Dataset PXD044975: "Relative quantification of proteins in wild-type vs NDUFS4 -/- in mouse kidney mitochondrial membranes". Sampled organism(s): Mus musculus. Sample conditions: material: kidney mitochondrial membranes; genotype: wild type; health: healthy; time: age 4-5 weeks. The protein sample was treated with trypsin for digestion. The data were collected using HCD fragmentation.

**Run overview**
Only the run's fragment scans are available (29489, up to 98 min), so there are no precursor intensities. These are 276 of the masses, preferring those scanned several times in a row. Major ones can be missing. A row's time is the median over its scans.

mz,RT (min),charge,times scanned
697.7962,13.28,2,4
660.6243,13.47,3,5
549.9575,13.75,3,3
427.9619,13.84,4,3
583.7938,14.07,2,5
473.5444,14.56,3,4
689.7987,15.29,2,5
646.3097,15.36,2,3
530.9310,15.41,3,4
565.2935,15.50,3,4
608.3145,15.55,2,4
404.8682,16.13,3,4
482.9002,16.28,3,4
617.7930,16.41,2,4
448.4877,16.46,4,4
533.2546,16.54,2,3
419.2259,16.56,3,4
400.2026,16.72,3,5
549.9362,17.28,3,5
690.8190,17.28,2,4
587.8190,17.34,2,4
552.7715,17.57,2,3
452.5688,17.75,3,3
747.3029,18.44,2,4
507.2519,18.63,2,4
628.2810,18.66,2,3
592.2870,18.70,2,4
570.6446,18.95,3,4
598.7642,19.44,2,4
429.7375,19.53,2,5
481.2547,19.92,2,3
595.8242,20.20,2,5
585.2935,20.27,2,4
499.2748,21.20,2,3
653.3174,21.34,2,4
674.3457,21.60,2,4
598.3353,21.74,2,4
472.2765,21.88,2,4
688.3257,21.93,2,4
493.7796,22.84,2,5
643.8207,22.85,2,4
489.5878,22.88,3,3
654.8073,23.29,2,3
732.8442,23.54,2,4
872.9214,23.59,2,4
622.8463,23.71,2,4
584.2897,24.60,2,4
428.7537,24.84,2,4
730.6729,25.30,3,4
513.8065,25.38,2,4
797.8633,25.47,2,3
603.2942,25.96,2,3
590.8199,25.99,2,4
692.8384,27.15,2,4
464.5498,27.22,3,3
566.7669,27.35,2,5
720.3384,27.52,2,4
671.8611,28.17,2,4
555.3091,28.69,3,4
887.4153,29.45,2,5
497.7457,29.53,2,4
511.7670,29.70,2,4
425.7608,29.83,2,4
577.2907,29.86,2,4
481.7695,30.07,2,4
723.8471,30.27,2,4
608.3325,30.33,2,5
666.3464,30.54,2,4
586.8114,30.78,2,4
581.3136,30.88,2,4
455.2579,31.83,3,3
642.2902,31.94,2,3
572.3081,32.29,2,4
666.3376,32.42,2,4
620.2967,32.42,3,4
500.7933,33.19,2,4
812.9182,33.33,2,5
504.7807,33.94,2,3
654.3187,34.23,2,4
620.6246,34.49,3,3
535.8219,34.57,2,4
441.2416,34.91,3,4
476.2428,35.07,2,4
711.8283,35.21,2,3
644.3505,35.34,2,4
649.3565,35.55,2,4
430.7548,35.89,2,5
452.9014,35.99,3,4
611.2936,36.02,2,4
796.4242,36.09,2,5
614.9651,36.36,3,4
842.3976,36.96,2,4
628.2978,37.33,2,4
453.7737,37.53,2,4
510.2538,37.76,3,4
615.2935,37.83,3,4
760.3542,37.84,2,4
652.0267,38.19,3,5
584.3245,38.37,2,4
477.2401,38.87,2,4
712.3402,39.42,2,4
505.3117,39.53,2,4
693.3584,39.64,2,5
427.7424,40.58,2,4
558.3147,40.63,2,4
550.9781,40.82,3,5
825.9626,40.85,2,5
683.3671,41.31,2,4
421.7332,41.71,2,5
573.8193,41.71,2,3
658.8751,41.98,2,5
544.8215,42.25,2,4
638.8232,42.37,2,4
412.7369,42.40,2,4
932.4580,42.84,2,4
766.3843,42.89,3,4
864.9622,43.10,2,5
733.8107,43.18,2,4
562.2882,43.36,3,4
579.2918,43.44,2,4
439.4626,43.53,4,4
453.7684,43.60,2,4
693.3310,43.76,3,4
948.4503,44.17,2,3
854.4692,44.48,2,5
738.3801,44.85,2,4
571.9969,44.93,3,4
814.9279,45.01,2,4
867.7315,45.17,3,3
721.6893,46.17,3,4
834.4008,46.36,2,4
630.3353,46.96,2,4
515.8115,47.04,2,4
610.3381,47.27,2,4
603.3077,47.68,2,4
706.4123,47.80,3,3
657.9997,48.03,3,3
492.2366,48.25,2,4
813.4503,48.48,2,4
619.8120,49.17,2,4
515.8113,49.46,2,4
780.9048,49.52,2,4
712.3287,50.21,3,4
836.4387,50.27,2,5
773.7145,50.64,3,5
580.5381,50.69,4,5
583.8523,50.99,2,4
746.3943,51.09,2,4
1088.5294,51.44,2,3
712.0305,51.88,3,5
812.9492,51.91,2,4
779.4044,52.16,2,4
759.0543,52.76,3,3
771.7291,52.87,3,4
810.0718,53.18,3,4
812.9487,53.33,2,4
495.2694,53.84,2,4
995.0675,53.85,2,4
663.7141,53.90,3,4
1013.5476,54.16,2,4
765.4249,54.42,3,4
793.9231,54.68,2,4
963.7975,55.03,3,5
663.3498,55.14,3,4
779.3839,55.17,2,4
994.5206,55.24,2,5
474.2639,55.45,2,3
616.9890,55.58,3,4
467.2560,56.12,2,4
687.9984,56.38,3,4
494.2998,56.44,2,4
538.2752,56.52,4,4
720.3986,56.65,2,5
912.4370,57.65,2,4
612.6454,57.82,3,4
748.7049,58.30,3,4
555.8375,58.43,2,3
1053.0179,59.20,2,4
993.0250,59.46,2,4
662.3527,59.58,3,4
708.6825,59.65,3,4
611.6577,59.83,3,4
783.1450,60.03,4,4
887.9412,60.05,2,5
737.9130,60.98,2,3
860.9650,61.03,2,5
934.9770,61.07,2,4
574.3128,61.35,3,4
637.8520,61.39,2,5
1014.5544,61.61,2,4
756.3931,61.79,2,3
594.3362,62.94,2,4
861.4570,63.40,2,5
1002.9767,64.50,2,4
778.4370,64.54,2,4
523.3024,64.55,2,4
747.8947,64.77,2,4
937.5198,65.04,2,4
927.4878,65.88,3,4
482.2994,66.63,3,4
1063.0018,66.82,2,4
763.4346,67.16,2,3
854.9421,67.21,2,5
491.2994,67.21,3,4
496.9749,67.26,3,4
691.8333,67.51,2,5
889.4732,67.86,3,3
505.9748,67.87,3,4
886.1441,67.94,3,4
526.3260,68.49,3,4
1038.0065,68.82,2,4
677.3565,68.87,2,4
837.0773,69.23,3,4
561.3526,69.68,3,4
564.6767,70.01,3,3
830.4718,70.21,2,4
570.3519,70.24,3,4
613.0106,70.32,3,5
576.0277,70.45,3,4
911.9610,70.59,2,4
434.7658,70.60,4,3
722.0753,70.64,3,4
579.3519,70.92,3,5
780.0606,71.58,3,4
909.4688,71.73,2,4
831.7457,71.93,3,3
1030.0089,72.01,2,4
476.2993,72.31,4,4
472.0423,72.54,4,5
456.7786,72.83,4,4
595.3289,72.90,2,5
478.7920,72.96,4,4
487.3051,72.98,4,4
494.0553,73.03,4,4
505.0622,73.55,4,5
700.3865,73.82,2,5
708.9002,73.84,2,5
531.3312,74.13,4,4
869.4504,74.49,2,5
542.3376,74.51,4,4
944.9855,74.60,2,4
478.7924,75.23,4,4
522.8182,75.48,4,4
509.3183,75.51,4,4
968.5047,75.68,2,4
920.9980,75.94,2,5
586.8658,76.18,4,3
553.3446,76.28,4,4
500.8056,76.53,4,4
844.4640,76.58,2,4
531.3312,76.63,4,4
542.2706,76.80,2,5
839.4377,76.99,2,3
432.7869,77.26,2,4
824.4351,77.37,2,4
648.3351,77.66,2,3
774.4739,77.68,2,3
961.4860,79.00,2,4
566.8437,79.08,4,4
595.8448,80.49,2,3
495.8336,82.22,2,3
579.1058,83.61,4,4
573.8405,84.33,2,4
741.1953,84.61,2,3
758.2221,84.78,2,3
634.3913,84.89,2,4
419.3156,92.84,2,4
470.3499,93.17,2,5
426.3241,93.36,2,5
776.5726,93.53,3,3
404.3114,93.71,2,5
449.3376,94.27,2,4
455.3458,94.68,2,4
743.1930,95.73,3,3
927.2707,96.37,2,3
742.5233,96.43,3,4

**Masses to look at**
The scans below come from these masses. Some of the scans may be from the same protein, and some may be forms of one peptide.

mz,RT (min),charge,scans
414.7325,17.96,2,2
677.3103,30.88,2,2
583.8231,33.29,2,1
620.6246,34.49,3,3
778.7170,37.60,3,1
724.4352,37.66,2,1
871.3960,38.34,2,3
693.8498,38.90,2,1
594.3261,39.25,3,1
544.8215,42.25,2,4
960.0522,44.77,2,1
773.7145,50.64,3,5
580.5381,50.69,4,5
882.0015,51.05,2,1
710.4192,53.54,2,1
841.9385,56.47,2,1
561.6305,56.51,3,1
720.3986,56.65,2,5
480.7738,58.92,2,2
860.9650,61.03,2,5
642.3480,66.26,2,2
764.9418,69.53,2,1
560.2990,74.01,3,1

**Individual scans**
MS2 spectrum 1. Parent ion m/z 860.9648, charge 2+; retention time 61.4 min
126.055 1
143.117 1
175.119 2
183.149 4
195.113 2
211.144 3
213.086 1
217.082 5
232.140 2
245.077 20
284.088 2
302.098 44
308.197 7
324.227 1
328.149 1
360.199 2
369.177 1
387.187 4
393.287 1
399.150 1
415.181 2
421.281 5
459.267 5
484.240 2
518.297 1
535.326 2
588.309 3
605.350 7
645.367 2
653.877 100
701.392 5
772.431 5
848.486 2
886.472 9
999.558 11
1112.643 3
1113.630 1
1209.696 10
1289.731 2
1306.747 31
Best hit: DEGLPPILNALEVQGR
Match confidence: firm
Source protein: ATP synthase F(1) complex catalytic subunit beta, mitochondrial (Atp5f1b, P56480)
Fragment ions: 175.119 -> y1, 183.149 -> int(LP-28), 195.113 -> int(PP), 211.144 -> int(LP), 217.082 -> a2, 232.140 -> y2, 245.077 -> b2, 284.088 -> b3-18, 302.098 -> b3, 308.197 -> int(LPP), 324.227 -> int(PIL), 360.199 -> y3, 387.187 -> a4, 415.181 -> b4, 421.281 -> int(LPPI), 459.267 -> y4, 535.326 -> int(PPILN), 588.309 -> y5, 605.350 -> y11^2, 645.367 -> y12-17^2, 653.877 -> y12^2, 701.392 -> y6, 772.431 -> y7, 886.472 -> y8, 999.558 -> y9, 1112.643 -> y10, 1209.696 -> y11, 1289.731 -> y12-17, 1306.747 -> y12

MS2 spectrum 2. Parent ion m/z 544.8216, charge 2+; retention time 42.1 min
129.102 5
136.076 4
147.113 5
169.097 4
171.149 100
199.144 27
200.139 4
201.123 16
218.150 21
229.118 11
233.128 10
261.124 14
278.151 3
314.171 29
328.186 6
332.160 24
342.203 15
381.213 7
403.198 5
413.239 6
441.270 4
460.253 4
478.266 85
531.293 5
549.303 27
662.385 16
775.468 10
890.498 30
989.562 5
Best hit: VVDLLAPYAK
Match confidence: firm
Source protein: ATP synthase F(1) complex catalytic subunit beta, mitochondrial (Atp5f1b, P56480)
Fragment ions: 129.102 -> y1-18, 136.076 -> imm Y, 147.113 -> y1, 169.097 -> int(AP), 171.149 -> a2, 199.144 -> b2, 200.139 -> y2-18, 201.123 -> y2-17, 218.150 -> y2, 229.118 -> int(DL), 233.128 -> int(PY-28), 261.124 -> int(PY), 314.171 -> b3, 328.186 -> int(VDL), 332.160 -> int(APY), 342.203 -> int(DLL), 381.213 -> y3, 403.198 -> int(APYA), 413.239 -> int(DLLA), 441.270 -> int(VDLL), 460.253 -> y4-18, 478.266 -> y4, 549.303 -> y5, 662.385 -> y6, 775.468 -> y7, 890.498 -> y8, 989.562 -> y9

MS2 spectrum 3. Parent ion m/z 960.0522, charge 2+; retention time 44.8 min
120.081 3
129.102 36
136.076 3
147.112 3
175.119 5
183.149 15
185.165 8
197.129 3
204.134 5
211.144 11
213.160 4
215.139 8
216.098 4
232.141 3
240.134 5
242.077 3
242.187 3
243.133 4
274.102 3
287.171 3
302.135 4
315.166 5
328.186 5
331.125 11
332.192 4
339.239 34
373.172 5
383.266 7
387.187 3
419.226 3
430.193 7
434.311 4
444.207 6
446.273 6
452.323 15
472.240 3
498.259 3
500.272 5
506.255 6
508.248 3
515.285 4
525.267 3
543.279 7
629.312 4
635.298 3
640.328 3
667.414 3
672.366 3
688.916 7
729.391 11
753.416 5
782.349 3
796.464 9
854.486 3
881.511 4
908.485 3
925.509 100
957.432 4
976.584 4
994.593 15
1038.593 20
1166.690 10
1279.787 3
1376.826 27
Best hit: VLDSGAPIKIPVGPETLGR
Match confidence: firm
Source protein: ATP synthase F(1) complex catalytic subunit beta, mitochondrial (Atp5f1b, P56480)
Fragment ions: 175.119 -> y1, 183.149 -> int(PI-28), 185.165 -> a2, 197.129 -> int(PV), 211.144 -> int(PI), 213.160 -> b2, 215.139 -> int(TL), 216.098 -> int(SGA), 232.141 -> y2, 242.187 -> int(IK), 328.186 -> b3, 331.125 -> int(DSGA), 339.239 -> int(PIK), 373.172 -> int(LDSG), 446.273 -> y4, 452.323 -> int(PIKI), 472.240 -> b5, 498.259 -> int(PETLG), 515.285 -> a6, 525.267 -> b6-18, 543.279 -> b6, 640.328 -> b7, 672.366 -> y6, 688.916 -> y13^2, 729.391 -> y7, 753.416 -> b8, 796.464 -> y16^2, 881.511 -> b9, 908.485 -> y9-17, 925.509 -> y9, 976.584 -> b10-18, 994.593 -> b10, 1038.593 -> y10, 1166.690 -> y11, 1279.787 -> y12, 1376.826 -> y13

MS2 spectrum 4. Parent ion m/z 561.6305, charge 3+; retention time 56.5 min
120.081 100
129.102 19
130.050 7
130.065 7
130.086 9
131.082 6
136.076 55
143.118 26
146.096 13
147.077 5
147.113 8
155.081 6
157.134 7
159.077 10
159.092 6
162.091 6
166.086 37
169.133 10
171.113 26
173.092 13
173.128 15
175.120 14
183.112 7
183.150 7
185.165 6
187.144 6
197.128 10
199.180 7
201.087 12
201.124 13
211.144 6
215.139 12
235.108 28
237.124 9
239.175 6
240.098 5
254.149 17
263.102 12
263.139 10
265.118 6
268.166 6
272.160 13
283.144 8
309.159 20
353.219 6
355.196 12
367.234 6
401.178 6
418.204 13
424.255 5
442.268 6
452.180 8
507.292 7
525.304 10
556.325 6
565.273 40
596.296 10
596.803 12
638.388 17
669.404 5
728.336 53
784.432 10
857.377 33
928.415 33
Best hit: VALTGLTVAEYFRDQ
Match confidence: firm
Source protein: ATP synthase F(1) complex catalytic subunit beta, mitochondrial (Atp5f1b, P56480)
Fragment ions: 120.081 -> imm F, 130.050 -> y1-17, 131.082 -> int(TG-28), 136.076 -> imm Y, 143.118 -> a2, 147.077 -> y1, 159.077 -> int(TG), 171.113 -> b2, 173.092 -> int(AE-28), 173.128 -> int(TV-28), 183.112 -> int(TV-18), 187.144 -> int(LT-28), 197.128 -> int(LT-18), 201.087 -> int(AE), 201.124 -> int(TV), 215.139 -> int(LT), 254.149 -> int(LTG-18), 272.160 -> int(LTG), 283.144 -> y4^2, 367.234 -> b4-18, 401.178 -> y3-17, 418.204 -> y3, 424.255 -> b5-18, 442.268 -> b5, 565.273 -> y4, 638.388 -> b7-18, 728.336 -> y5, 857.377 -> y6, 928.415 -> y7

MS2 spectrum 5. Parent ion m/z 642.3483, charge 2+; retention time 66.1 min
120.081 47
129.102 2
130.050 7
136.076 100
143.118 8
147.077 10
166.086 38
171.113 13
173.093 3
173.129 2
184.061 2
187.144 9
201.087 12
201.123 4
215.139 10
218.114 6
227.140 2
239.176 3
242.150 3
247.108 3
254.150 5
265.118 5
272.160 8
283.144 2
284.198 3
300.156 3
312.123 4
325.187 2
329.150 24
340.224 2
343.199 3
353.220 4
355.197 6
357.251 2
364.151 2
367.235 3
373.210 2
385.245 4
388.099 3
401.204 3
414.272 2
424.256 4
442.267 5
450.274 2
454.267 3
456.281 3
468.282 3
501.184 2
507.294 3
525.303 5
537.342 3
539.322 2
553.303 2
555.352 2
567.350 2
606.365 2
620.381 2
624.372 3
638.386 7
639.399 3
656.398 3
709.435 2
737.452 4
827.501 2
Compared with scan 4, this peptide measures about 399.19 Da lighter. The peaks in common include that scan's b2 and b5. Shifted by that mass: that scan's y4 to 166.086 (y1 here), y5 to 329.150 (y2 here).
Best hit: VALTGLTVAEYF
Match confidence: firm
Source protein: ATP synthase F(1) complex catalytic subunit beta, mitochondrial (Atp5f1b, P56480)
Fragment ions: 120.081 -> imm F, 136.076 -> imm Y, 143.118 -> a2, 166.086 -> y1, 171.113 -> b2, 173.093 -> int(AE-28), 173.129 -> int(TV-28), 187.144 -> int(LT-28), 201.087 -> int(AE), 201.123 -> int(TV), 215.139 -> int(LT), 254.150 -> int(LTG-18), 272.160 -> int(LTG), 284.198 -> b3, 300.156 -> int(VAE), 329.150 -> y2, 343.199 -> int(ALTG), 357.251 -> a4, 364.151 -> int(AEY), 367.235 -> b4-18, 373.210 -> int(TGLT), 385.245 -> b4, 401.204 -> int(TVAE), 414.272 -> a5, 424.256 -> b5-18, 442.267 -> b5, 537.342 -> b6-18, 555.352 -> b6, 638.386 -> b7-18, 656.398 -> b7, 737.452 -> b8-18

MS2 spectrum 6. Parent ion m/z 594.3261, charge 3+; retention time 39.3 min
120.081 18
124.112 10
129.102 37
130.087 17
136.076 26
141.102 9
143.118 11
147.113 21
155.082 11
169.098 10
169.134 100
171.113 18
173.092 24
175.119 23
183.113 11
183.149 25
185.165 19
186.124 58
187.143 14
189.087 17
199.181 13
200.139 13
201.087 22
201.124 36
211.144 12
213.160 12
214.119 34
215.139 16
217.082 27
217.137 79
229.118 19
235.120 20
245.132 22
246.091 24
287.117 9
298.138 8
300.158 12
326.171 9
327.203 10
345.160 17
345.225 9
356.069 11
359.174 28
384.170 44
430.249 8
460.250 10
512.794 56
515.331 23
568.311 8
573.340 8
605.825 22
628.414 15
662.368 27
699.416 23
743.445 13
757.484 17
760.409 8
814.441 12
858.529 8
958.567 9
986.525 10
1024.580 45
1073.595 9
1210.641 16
Best hit: IMNVIGEPIDERGPIK
Match confidence: firm
Source protein: ATP synthase F(1) complex catalytic subunit beta, mitochondrial (Atp5f1b, P56480)
Fragment ions: 129.102 -> y1-18, 130.087 -> y1-17, 147.113 -> y1, 217.137 -> a2, 245.132 -> b2, 300.158 -> int(IGE), 326.171 -> int(PID), 327.203 -> int(NVI), 345.160 -> int(MNV), 359.174 -> b3, 512.794 -> y9^2, 568.311 -> y10-18^2, 605.825 -> y11^2, 662.368 -> y12^2, 699.416 -> y6, 760.409 -> y14-17^2, 814.441 -> y7, 1024.580 -> y9, 1210.641 -> y11

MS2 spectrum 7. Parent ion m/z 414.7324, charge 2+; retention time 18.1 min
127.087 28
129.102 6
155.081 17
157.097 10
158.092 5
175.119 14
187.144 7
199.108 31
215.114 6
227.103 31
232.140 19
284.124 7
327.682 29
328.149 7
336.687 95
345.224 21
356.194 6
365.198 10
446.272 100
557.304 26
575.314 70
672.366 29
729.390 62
Relative to scan 3, this peptide measures about 1090.64 Da lighter. The peaks in common include that scan's y1, y2, y4, y6 and y7.
Best hit: VGPETLGR
Match confidence: firm
Source protein: ATP synthase F(1) complex catalytic subunit beta, mitochondrial (Atp5f1b, P56480)
Fragment ions: 127.087 -> int(GP-28), 129.102 -> a2, 155.081 -> int(GP), 157.097 -> b2, 158.092 -> y1-17, 175.119 -> y1, 199.108 -> int(PE-28), 215.114 -> y2-17, 227.103 -> int(PE), 232.140 -> y2, 284.124 -> int(GPE), 327.682 -> y6-18^2, 328.149 -> int(PET), 336.687 -> y6^2, 345.224 -> y3, 356.194 -> y7-18^2, 365.198 -> y7^2, 446.272 -> y4, 557.304 -> y5-18, 575.314 -> y5, 672.366 -> y6, 729.390 -> y7

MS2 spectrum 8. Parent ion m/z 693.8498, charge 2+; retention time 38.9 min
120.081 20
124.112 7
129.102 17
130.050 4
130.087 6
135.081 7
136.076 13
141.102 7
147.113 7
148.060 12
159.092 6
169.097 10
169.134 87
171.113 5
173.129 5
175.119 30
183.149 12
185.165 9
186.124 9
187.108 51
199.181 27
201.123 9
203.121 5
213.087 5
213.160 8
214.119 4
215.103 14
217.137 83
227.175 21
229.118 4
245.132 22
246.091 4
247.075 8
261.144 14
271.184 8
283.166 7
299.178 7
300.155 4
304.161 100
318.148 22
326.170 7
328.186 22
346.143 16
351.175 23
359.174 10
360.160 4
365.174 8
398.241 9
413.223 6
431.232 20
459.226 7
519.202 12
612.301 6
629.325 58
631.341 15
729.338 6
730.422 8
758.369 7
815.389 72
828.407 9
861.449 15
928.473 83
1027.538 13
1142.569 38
Best hit: IMN(+0.98)VIGEPIDER
Match confidence: firm
Source protein: ATP synthase F(1) complex catalytic subunit beta, mitochondrial (Atp5f1b, P56480)
Fragment ions: 171.113 -> int(IG), 175.119 -> y1, 185.165 -> int(VI-28), 187.108 -> int(N(+0.98)V-28), 201.123 -> int(ID-28), 213.160 -> int(VI), 215.103 -> int(N(+0.98)V), 217.137 -> a2, 229.118 -> int(ID), 245.132 -> b2, 247.075 -> int(MN(+0.98)), 300.155 -> int(IGE), 304.161 -> y2, 326.170 -> int(PID), 328.186 -> int(N(+0.98)VI), 346.143 -> int(MN(+0.98)V), 360.160 -> b3, 431.232 -> a4, 459.226 -> b4, 612.301 -> b6-17, 758.369 -> b7, 815.389 -> y7, 928.473 -> y8, 1027.538 -> y9, 1142.569 -> y10

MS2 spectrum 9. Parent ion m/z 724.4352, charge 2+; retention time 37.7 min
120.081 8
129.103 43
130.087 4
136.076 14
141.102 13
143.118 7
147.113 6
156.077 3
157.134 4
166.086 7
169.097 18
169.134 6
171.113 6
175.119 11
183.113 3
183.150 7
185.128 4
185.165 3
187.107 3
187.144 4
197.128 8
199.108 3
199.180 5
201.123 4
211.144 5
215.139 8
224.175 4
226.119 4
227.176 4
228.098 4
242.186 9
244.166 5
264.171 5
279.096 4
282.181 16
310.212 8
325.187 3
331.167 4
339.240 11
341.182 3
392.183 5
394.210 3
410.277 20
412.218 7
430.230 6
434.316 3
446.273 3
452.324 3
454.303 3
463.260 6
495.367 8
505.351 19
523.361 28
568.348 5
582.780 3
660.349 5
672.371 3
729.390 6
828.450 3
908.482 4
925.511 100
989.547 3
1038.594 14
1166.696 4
Compared with scan 3, this peptide measures about 471.23 Da lighter. The peaks in common include scan 3's y1, y4, y6, y7, y9, y10 and y11. Moved by the same mass: scan 3's b7 to 169.097 (b2 here), b8 to 282.181 (b3 here), b9 to 410.277 (b4 here), b10 to 523.361 (b5 here).
Best hit: APIKIPVGPETLGR
Match confidence: firm
Source protein: ATP synthase F(1) complex catalytic subunit beta, mitochondrial (Atp5f1b, P56480)
Fragment ions: 141.102 -> a2, 143.118 -> int(LG-28), 169.097 -> b2, 169.134 -> int(PV-28), 171.113 -> int(LG), 175.119 -> y1, 183.150 -> int(PI-28), 187.144 -> int(TL-28), 197.128 -> int(PV), 211.144 -> int(PI), 215.139 -> int(TL), 242.186 -> int(IK), 264.171 -> b3-18, 282.181 -> b3, 310.212 -> int(IPV), 339.240 -> int(PIK), 410.277 -> b4, 446.273 -> y4, 452.324 -> int(PIKI), 463.260 -> y9^2, 495.367 -> a5, 505.351 -> b5-18, 523.361 -> b5, 672.371 -> y6, 729.390 -> y7, 908.482 -> y9-17, 925.511 -> y9, 1038.594 -> y10, 1166.696 -> y11

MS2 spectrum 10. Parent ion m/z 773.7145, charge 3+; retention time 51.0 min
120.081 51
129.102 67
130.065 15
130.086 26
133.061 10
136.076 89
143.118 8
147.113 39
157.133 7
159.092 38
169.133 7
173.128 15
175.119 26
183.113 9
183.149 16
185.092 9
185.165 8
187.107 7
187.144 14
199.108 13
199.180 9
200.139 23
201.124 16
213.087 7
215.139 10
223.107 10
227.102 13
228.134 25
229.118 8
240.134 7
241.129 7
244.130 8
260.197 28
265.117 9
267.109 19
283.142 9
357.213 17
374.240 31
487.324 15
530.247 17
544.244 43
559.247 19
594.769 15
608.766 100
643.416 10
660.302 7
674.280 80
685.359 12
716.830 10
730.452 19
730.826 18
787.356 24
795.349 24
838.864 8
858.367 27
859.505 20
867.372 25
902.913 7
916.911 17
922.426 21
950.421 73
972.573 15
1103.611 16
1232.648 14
Best hit: TREGN(+0.98)DLYHEMIESGVINLK
Match confidence: good
Source protein: ATP synthase F(1) complex catalytic subunit beta, mitochondrial (Atp5f1b, P56480)
Fragment ions: 129.102 -> y1-18, 130.086 -> y1-17, 136.076 -> imm Y, 147.113 -> y1, 200.139 -> int(IN-28), 201.124 -> int(DL-28), 228.134 -> int(IN), 229.118 -> int(DL), 241.129 -> b2-17, 244.130 -> int(SGV), 260.197 -> y2, 267.109 -> int(HE), 357.213 -> y3-17, 374.240 -> y3, 487.324 -> y4, 544.244 -> b9^2, 559.247 -> b5, 608.766 -> b10^2, 643.416 -> y6, 674.280 -> b6, 685.359 -> y12^2, 730.452 -> y7, 730.826 -> b12^2, 787.356 -> b7, 795.349 -> b13^2, 838.864 -> b14^2, 858.367 -> b15-18^2, 867.372 -> b15^2, 916.911 -> b16^2, 922.426 -> a8, 950.421 -> b8, 972.573 -> y9, 1103.611 -> y10, 1232.648 -> y11

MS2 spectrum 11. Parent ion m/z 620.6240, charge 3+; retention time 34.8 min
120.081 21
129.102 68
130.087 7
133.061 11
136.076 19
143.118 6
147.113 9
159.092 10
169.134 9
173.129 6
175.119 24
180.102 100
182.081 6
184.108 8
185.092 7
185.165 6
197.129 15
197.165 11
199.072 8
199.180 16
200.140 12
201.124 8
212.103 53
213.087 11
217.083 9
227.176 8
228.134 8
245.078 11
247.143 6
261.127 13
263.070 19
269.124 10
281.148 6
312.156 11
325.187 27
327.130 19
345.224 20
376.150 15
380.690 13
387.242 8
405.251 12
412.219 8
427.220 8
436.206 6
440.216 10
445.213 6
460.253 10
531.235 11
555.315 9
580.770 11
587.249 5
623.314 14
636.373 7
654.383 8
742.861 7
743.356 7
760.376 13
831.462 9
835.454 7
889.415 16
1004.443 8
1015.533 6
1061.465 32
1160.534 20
Best hit: IM(+15.99)DPNIVGN(+0.98)EHYDVAR
Match confidence: firm
Source protein: ATP synthase F(1) complex catalytic subunit beta, mitochondrial (Atp5f1b, P56480)
Fragment ions: 136.076 -> imm Y, 175.119 -> y1, 197.129 -> b2-64, 261.127 -> b2, 312.156 -> b3-64, 325.187 -> int(PNI), 327.130 -> int(DPN), 345.224 -> y3, 376.150 -> b3, 380.690 -> y6^2, 436.206 -> y7-18^2, 440.216 -> int(DPNI), 445.213 -> y7^2, 460.253 -> y4, 531.235 -> y9^2, 580.770 -> y10^2, 587.249 -> b5, 623.314 -> y5, 742.861 -> y13^2, 743.356 -> y13^2+i, 760.376 -> y6, 889.415 -> y7, 1004.443 -> y8, 1061.465 -> y9, 1160.534 -> y10

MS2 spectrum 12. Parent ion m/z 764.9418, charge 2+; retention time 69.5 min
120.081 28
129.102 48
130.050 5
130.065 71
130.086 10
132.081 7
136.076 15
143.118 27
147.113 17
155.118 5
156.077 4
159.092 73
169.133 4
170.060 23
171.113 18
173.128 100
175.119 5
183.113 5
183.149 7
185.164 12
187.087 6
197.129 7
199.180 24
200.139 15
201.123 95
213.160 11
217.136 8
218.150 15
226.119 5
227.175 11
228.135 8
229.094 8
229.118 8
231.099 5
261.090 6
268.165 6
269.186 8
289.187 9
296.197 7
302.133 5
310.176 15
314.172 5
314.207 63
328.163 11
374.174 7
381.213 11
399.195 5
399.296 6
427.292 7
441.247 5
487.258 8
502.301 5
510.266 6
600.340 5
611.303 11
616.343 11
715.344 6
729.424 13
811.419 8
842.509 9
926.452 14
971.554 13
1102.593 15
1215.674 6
Best hit: TVLIMELINNVAKA
Match confidence: firm
Source protein: ATP synthase F(1) complex catalytic subunit beta, mitochondrial (Atp5f1b, P56480)
Fragment ions: 173.128 -> a2, 183.113 -> b2-18, 200.139 -> y2-18, 201.123 -> b2, 218.150 -> y2, 289.187 -> y3, 296.197 -> b3-18, 314.207 -> b3, 328.163 -> int(NNV), 374.174 -> int(IME), 399.296 -> a4, 427.292 -> b4, 441.247 -> int(INNV), 487.258 -> int(LIME), 502.301 -> y5, 616.343 -> y6, 729.424 -> y7, 842.509 -> y8, 971.554 -> y9, 1102.593 -> y10, 1215.674 -> y11

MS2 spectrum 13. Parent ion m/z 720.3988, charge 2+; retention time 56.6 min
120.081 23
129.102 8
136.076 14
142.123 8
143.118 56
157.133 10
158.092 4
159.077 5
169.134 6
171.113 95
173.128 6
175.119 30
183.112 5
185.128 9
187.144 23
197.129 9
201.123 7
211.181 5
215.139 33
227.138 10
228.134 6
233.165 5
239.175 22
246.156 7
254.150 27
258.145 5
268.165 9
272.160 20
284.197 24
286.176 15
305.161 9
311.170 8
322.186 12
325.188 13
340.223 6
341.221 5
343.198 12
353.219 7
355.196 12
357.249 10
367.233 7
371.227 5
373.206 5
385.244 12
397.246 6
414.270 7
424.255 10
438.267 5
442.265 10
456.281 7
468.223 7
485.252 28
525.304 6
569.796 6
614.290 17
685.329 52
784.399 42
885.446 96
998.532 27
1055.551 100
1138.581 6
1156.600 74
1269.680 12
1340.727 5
Against scan 5, this peptide measures about 156.10 Da heavier. The peaks in common include scan 5's b2, b3, b4 and b5. Shifted by that mass: scan 5's y1 to 322.186 (y2 here), y2 to 485.252 (y3 here).
Best hit: VALTGLTVAEYFR
Match confidence: firm
Source protein: ATP synthase F(1) complex catalytic subunit beta, mitochondrial (Atp5f1b, P56480)
Fragment ions: 120.081 -> imm F, 136.076 -> imm Y, 143.118 -> a2, 157.133 -> int(AL-28), 158.092 -> y1-17, 159.077 -> int(TG), 171.113 -> b2, 173.128 -> int(TV-28), 175.119 -> y1, 183.112 -> int(TV-18), 185.128 -> int(AL), 187.144 -> int(LT-28), 197.129 -> int(LT-18), 201.123 -> int(TV), 215.139 -> int(LT), 254.150 -> int(LTG-18), 268.165 -> int(ALT-18), 272.160 -> int(LTG), 284.197 -> b3, 286.176 -> int(ALT), 305.161 -> y2-17, 322.186 -> y2, 343.198 -> int(ALTG), 357.249 -> a4, 367.233 -> b4-18, 371.227 -> int(GLTV), 373.206 -> int(TGLT), 385.244 -> b4, 414.270 -> a5, 424.255 -> b5-18, 442.265 -> b5, 468.223 -> y3-17, 485.252 -> y3, 569.796 -> y10-18^2, 614.290 -> y4, 685.329 -> y5, 784.399 -> y6, 885.446 -> y7, 998.532 -> y8, 1055.551 -> y9, 1138.581 -> y10-18, 1156.600 -> y10, 1269.680 -> y11, 1340.727 -> y12

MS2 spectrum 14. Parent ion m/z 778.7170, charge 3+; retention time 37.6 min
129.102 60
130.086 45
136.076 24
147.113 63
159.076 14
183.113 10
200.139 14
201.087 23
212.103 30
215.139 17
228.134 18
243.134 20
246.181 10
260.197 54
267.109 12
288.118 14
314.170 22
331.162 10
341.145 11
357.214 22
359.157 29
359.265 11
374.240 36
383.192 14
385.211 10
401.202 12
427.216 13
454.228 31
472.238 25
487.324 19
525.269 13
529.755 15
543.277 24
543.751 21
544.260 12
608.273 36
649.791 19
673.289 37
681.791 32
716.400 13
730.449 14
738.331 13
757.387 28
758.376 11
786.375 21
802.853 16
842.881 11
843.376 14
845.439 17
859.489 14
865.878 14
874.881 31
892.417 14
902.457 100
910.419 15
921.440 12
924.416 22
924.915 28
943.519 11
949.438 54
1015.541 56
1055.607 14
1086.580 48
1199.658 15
Relative to scan 10, this peptide measures about 15.01 Da heavier. Recurring here: that scan's y1, y2, y3, y4 and y7. Shifted by that mass, divided by the ion's charge: scan 10's b12^2 to 738.331, b13^2 to 802.853, b15^2 to 874.881, b16^2 to 924.416.
Best hit: TREGNDLYHEM(+15.99)IESGVINLK
Match confidence: firm
Source protein: ATP synthase F(1) complex catalytic subunit beta, mitochondrial (Atp5f1b, P56480)
Fragment ions: 129.102 -> y1-18, 130.086 -> y1-17, 136.076 -> imm Y, 147.113 -> y1, 260.197 -> y2, 357.214 -> y3-17, 374.240 -> y3, 487.324 -> y4, 543.751 -> b9^2, 608.273 -> b10^2, 673.289 -> b6, 681.791 -> b11^2, 730.449 -> y7, 738.331 -> b12^2, 757.387 -> precursor-64^3, 758.376 -> a7, 786.375 -> b7, 802.853 -> b13^2, 859.489 -> y8, 865.878 -> b15-18^2, 874.881 -> b15^2, 921.440 -> a8, 924.416 -> b16^2, 924.915 -> b16^2+i, 949.438 -> b8, 1055.607 -> y10-64

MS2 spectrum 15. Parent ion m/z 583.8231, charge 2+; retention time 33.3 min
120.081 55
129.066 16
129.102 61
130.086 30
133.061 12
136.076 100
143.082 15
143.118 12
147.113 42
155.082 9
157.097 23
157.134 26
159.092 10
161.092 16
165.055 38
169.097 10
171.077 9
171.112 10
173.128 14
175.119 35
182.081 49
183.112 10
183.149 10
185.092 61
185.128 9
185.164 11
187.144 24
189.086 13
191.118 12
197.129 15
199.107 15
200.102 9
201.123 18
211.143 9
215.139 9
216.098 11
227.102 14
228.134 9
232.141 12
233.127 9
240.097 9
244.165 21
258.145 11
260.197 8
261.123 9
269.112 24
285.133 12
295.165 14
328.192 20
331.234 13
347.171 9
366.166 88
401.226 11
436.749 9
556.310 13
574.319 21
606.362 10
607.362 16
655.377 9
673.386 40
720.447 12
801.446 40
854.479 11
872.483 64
Best hit: KGSITSVQAIY
Match confidence: firm
Source protein: ATP synthase F(1) complex catalytic subunit beta, mitochondrial (Atp5f1b, P56480)
Fragment ions: 136.076 -> imm Y, 169.097 -> b2-17, 182.081 -> y1, 258.145 -> int(GSI), 295.165 -> y2, 328.192 -> b7-18^2, 401.226 -> b8^2, 436.749 -> b9^2, 556.310 -> b6-18, 574.319 -> b6, 655.377 -> b7-18, 673.386 -> b7, 801.446 -> b8, 854.479 -> b9-18, 872.483 -> b9

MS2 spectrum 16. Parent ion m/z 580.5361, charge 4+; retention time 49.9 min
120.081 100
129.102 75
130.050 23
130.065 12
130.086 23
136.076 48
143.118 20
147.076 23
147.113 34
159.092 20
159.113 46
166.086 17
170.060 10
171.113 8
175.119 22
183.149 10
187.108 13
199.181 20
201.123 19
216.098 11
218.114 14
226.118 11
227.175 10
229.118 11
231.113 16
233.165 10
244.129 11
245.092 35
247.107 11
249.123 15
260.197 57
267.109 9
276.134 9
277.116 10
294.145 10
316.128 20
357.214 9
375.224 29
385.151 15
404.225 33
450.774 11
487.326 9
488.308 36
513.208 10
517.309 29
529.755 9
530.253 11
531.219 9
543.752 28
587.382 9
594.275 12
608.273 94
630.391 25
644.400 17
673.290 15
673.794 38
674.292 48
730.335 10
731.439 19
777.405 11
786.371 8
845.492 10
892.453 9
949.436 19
Compared with scan 14, this peptide measures about 15.01 Da lighter. Shared peaks include scan 14's b6, b7, b8, b9^2, b10^2, y1 and y2.
Best hit: TREGNDLYHEMIESGVIN(+0.98)LK
Match confidence: firm
Source protein: ATP synthase F(1) complex catalytic subunit beta, mitochondrial (Atp5f1b, P56480)
Fragment ions: 129.102 -> y1-18, 130.086 -> y1-17, 136.076 -> imm Y, 147.113 -> y1, 226.118 -> int(SGV-18), 244.129 -> int(SGV), 260.197 -> y2, 357.214 -> y7-18^2, 375.224 -> y3, 488.308 -> y4, 543.752 -> b9^2, 587.382 -> y5, 608.273 -> b10^2, 644.400 -> y6, 673.290 -> b6, 673.794 -> b11^2, 674.292 -> b11^2+i, 730.335 -> b12^2, 786.371 -> b7, 949.436 -> b8

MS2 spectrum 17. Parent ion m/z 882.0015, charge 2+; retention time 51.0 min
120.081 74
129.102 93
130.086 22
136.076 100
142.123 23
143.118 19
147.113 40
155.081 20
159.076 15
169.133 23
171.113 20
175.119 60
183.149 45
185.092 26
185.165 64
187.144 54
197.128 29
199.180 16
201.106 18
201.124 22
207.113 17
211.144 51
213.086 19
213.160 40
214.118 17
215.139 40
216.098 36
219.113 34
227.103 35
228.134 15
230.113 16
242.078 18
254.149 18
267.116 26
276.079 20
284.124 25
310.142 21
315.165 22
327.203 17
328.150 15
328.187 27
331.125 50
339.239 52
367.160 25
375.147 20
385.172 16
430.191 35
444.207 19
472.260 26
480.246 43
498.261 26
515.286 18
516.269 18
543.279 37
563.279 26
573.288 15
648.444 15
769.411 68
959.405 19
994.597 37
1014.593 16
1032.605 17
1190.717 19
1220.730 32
Against scan 3, the neutral mass is about 156.10 Da lighter. The peaks in common include scan 3's b2, b3, b6 and b10. Moved by the same mass: scan 3's y6 to 516.269 (y5 here), y7 to 573.288 (y6 here), y9 to 769.411 (y8 here), y13 to 1220.730 (y12 here).
Best hit: VLDSGAPIKIPVGPETLG
Match confidence: good
Source protein: ATP synthase F(1) complex catalytic subunit beta, mitochondrial (Atp5f1b, P56480)
Fragment ions: 171.113 -> y2-18, 185.165 -> a2, 213.160 -> b2, 328.187 -> b3, 498.261 -> y5-18, 515.286 -> a6, 516.269 -> y5, 543.279 -> b6, 573.288 -> y6, 769.411 -> y8, 994.597 -> b10, 1190.717 -> b12, 1220.730 -> y12

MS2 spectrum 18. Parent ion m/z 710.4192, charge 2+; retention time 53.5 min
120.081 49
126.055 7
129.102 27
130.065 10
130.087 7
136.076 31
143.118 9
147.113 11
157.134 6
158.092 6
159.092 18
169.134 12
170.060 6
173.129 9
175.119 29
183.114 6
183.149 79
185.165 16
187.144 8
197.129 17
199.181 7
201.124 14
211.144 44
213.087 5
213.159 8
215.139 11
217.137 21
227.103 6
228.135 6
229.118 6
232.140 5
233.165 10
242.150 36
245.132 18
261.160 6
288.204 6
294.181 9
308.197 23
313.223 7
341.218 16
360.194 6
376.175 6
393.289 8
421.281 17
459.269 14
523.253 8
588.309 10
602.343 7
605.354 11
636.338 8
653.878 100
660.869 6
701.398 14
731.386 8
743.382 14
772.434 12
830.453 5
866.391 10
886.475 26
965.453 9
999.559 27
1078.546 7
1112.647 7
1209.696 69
Against scan 1, this peptide measures about 301.09 Da lighter. Recurring here: that scan's y6, y7, y8, y9, y10, y11, y11^2 and y12^2.
Best hit: LPPILNALEVQGR
Match confidence: firm
Source protein: ATP synthase F(1) complex catalytic subunit beta, mitochondrial (Atp5f1b, P56480)
Fragment ions: 158.092 -> y1-17, 175.119 -> y1, 183.149 -> a2, 201.124 -> int(EV-28), 211.144 -> b2, 228.135 -> int(LN), 229.118 -> int(EV), 232.140 -> y2, 308.197 -> b3, 341.218 -> int(ILN), 393.289 -> a4, 421.281 -> b4, 459.269 -> y4, 588.309 -> y5, 605.354 -> y11^2, 653.878 -> y12^2, 701.398 -> y6, 772.434 -> y7, 886.475 -> y8, 999.559 -> y9, 1112.647 -> y10, 1209.696 -> y11

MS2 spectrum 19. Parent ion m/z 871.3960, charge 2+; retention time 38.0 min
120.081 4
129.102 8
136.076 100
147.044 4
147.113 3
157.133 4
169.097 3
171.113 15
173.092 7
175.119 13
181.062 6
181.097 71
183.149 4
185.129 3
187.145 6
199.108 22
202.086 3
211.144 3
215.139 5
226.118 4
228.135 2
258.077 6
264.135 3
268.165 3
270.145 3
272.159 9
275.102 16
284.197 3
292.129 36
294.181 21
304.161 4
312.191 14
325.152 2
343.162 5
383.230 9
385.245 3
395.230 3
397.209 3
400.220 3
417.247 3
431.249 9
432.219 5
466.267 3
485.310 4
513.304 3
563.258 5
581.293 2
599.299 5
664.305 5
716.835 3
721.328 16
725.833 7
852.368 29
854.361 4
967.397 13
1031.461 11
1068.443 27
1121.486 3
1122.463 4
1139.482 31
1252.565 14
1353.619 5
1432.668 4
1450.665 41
Best hit: YQPTLATDMGTMQER
Match confidence: firm
Source protein: ATP synthase F(1) complex catalytic subunit beta, mitochondrial (Atp5f1b, P56480)
Fragment ions: 136.076 -> imm Y, 157.133 -> int(LA-28), 171.113 -> int(PT-28), 173.092 -> int(AT), 175.119 -> y1, 181.097 -> int(PT-18), 185.129 -> int(LA), 187.145 -> int(TL-28), 199.108 -> int(PT), 215.139 -> int(TL), 226.118 -> int(QP), 264.135 -> a2, 275.102 -> b2-17, 292.129 -> b2, 294.181 -> int(PTL-18), 304.161 -> y2, 312.191 -> int(PTL), 383.230 -> int(PTLA), 432.219 -> y3, 563.258 -> y4, 599.299 -> int(PTLATD), 664.305 -> y5, 716.835 -> y13-18^2, 721.328 -> y6, 725.833 -> y13^2, 852.368 -> y7, 967.397 -> y8, 1068.443 -> y9, 1122.463 -> y10-17, 1139.482 -> y10, 1252.565 -> y11, 1353.619 -> y12, 1450.665 -> y13

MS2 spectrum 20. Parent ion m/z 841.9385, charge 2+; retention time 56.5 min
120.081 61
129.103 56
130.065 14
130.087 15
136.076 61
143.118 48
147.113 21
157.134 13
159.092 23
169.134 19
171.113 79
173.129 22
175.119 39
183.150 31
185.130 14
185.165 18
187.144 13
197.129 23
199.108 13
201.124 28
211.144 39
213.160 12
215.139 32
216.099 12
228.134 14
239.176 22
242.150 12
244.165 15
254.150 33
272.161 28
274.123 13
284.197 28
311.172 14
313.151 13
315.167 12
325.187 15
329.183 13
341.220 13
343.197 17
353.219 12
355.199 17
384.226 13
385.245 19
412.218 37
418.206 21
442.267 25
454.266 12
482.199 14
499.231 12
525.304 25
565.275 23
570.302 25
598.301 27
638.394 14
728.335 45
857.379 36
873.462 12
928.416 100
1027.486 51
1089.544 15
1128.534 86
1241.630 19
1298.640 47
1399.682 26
Same neutral mass as scan 4, in a different charge state and at about the same time. The peaks in common include scan 4's b2, b5, y3, y4, y5, y6 and y7.
Best hit: VALTGLTVAEYFRDQ
Match confidence: firm
Source protein: ATP synthase F(1) complex catalytic subunit beta, mitochondrial (Atp5f1b, P56480)
Fragment ions: 120.081 -> imm F, 136.076 -> imm Y, 143.118 -> a2, 157.134 -> int(AL-28), 171.113 -> b2, 173.129 -> int(TV-28), 185.130 -> int(AL), 187.144 -> int(LT-28), 197.129 -> int(LT-18), 201.124 -> int(TV), 215.139 -> int(LT), 254.150 -> int(LTG-18), 272.161 -> int(LTG), 284.197 -> b3, 343.197 -> int(ALTG), 385.245 -> b4, 418.206 -> y3, 442.267 -> b5, 565.275 -> y4, 638.394 -> b7-18, 728.335 -> y5, 857.379 -> y6, 928.416 -> y7, 1027.486 -> y8, 1128.534 -> y9, 1298.640 -> y11, 1399.682 -> y12

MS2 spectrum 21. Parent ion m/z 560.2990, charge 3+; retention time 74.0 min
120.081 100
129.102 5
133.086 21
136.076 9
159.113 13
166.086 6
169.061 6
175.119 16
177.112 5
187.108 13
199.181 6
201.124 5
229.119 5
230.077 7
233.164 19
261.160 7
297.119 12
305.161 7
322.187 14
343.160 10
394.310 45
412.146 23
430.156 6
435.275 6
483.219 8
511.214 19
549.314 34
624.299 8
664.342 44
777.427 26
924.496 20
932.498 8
Best hit: EGQDVLLFIDNIFR
Match confidence: firm
Source protein: ATP synthase F(1) complex catalytic subunit beta, mitochondrial (Atp5f1b, P56480)
Fragment ions: 120.081 -> imm F, 169.061 -> b2-18, 175.119 -> y1, 201.124 -> int(ID-28), 229.119 -> int(ID), 230.077 -> int(DN), 233.164 -> int(LF-28), 261.160 -> int(LF), 297.119 -> b3-18, 305.161 -> y2-17, 322.187 -> y2, 343.160 -> int(QDV), 412.146 -> b4-18, 430.156 -> b4, 435.275 -> y3, 511.214 -> b5-18, 549.314 -> y4, 624.299 -> b6-18, 664.342 -> y5, 777.427 -> y6, 924.496 -> y7

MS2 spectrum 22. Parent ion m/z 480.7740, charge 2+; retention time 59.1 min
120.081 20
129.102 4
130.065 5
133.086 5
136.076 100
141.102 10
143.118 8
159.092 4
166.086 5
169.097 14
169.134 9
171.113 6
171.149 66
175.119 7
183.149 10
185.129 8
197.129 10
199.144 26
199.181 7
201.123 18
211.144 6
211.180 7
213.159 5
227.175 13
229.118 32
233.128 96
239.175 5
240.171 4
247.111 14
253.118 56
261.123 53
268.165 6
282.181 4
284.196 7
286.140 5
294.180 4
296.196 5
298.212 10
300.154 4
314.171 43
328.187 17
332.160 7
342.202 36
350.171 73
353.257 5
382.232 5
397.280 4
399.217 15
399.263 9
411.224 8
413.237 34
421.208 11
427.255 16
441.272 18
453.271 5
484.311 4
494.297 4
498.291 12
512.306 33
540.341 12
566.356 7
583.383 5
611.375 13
Relative to scan 2, the neutral mass is about 128.10 Da lighter. Recurring here: that scan's b2 and b3. Shifted by that mass: that scan's y3 to 253.118 (y2 here), y4 to 350.171 (y3 here), y5 to 421.208 (y4 here).
Best hit: VVDLLAPYA
Match confidence: firm
Source protein: ATP synthase F(1) complex catalytic subunit beta, mitochondrial (Atp5f1b, P56480)
Fragment ions: 136.076 -> imm Y, 171.149 -> a2, 199.144 -> b2, 253.118 -> y2, 282.181 -> int(LAP), 298.212 -> int(LLA), 314.171 -> b3, 328.187 -> int(VDL), 332.160 -> y3-18, 342.202 -> int(DLL), 350.171 -> y3, 399.263 -> a4, 413.237 -> int(DLLA), 421.208 -> y4, 427.255 -> b4, 441.272 -> int(VDLL), 540.341 -> b5, 583.383 -> a6, 611.375 -> b6

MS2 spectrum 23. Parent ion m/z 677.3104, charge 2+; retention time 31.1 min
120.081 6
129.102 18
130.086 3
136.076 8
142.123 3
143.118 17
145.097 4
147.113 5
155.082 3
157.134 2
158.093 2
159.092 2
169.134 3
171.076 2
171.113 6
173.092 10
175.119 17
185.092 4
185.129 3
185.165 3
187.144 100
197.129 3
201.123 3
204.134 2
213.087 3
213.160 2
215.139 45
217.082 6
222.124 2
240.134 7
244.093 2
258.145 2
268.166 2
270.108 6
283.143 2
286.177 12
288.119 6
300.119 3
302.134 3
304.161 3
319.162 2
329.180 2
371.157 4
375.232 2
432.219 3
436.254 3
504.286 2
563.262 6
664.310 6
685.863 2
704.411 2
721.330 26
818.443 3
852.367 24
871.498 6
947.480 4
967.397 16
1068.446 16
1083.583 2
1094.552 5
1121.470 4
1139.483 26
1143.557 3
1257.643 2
Against scan 19, this peptide measures about 388.17 Da lighter. Recurring here: that scan's y3, y4, y5, y6, y7, y8, y9 and y10.
Best hit: TLATDMGTMQER
Match confidence: firm
Source protein: ATP synthase F(1) complex catalytic subunit beta, mitochondrial (Atp5f1b, P56480)
Fragment ions: 145.097 -> int(AT-28), 155.082 -> int(AT-18), 157.134 -> int(LA-28), 158.093 -> y1-17, 173.092 -> int(AT), 175.119 -> y1, 185.129 -> int(LA), 187.144 -> a2, 197.129 -> b2-18, 215.139 -> b2, 217.082 -> int(TD), 268.166 -> b3-18, 270.108 -> int(ATD-18), 286.177 -> b3, 288.119 -> int(ATD), 304.161 -> y2, 432.219 -> y3, 563.262 -> y4, 664.310 -> y5, 721.330 -> y6, 852.367 -> y7, 967.397 -> y8, 1068.446 -> y9, 1121.470 -> y10-18, 1139.483 -> y10

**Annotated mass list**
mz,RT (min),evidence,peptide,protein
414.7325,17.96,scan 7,VGPETLGR,Atp5f1b
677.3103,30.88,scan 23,TLATDMGTMQER,Atp5f1b
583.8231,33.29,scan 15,KGSITSVQAIY,Atp5f1b
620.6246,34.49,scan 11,IM(+15.99)DPNIVGN(+0.98)EHYDVAR,Atp5f1b
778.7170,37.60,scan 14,TREGNDLYHEM(+15.99)IESGVINLK,Atp5f1b
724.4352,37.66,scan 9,APIKIPVGPETLGR,Atp5f1b
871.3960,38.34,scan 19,YQPTLATDMGTMQER,Atp5f1b
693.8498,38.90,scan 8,IMN(+0.98)VIGEPIDER,Atp5f1b
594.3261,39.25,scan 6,IMNVIGEPIDERGPIK,Atp5f1b
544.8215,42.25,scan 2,VVDLLAPYAK,Atp5f1b
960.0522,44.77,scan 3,VLDSGAPIKIPVGPETLGR,Atp5f1b
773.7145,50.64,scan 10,TREGN(+0.98)DLYHEMIESGVINLK,Atp5f1b
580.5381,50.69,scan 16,TREGNDLYHEMIESGVIN(+0.98)LK,Atp5f1b
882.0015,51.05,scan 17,VLDSGAPIKIPVGPETLG,Atp5f1b
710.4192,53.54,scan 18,LPPILNALEVQGR,Atp5f1b
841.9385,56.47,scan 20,VALTGLTVAEYFRDQ,Atp5f1b
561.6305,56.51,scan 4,VALTGLTVAEYFRDQ,Atp5f1b
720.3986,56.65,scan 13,VALTGLTVAEYFR,Atp5f1b
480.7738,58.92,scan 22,VVDLLAPYA,Atp5f1b
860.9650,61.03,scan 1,DEGLPPILNALEVQGR,Atp5f1b
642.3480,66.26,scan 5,VALTGLTVAEYF,Atp5f1b
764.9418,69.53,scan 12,TVLIMELINNVAKA,Atp5f1b
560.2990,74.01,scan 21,EGQDVLLFIDNIFR,Atp5f1b

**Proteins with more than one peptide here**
- Scans 1, 2, 3, 4, 5, 6, 7, 8, 9, 10, 11, 12, 13, 14, 15, 16, 17, 18, 19, 20, 21, 22 and 23: 20 peptides of ATP synthase F(1) complex catalytic subunit beta, mitochondrial (Atp5f1b, P56480). These scans cover residues 76-91, 125-159, 189-198, 213-226, 240-259, 282-310, 331-345, 351-361 and 407-422 of its 529 residues.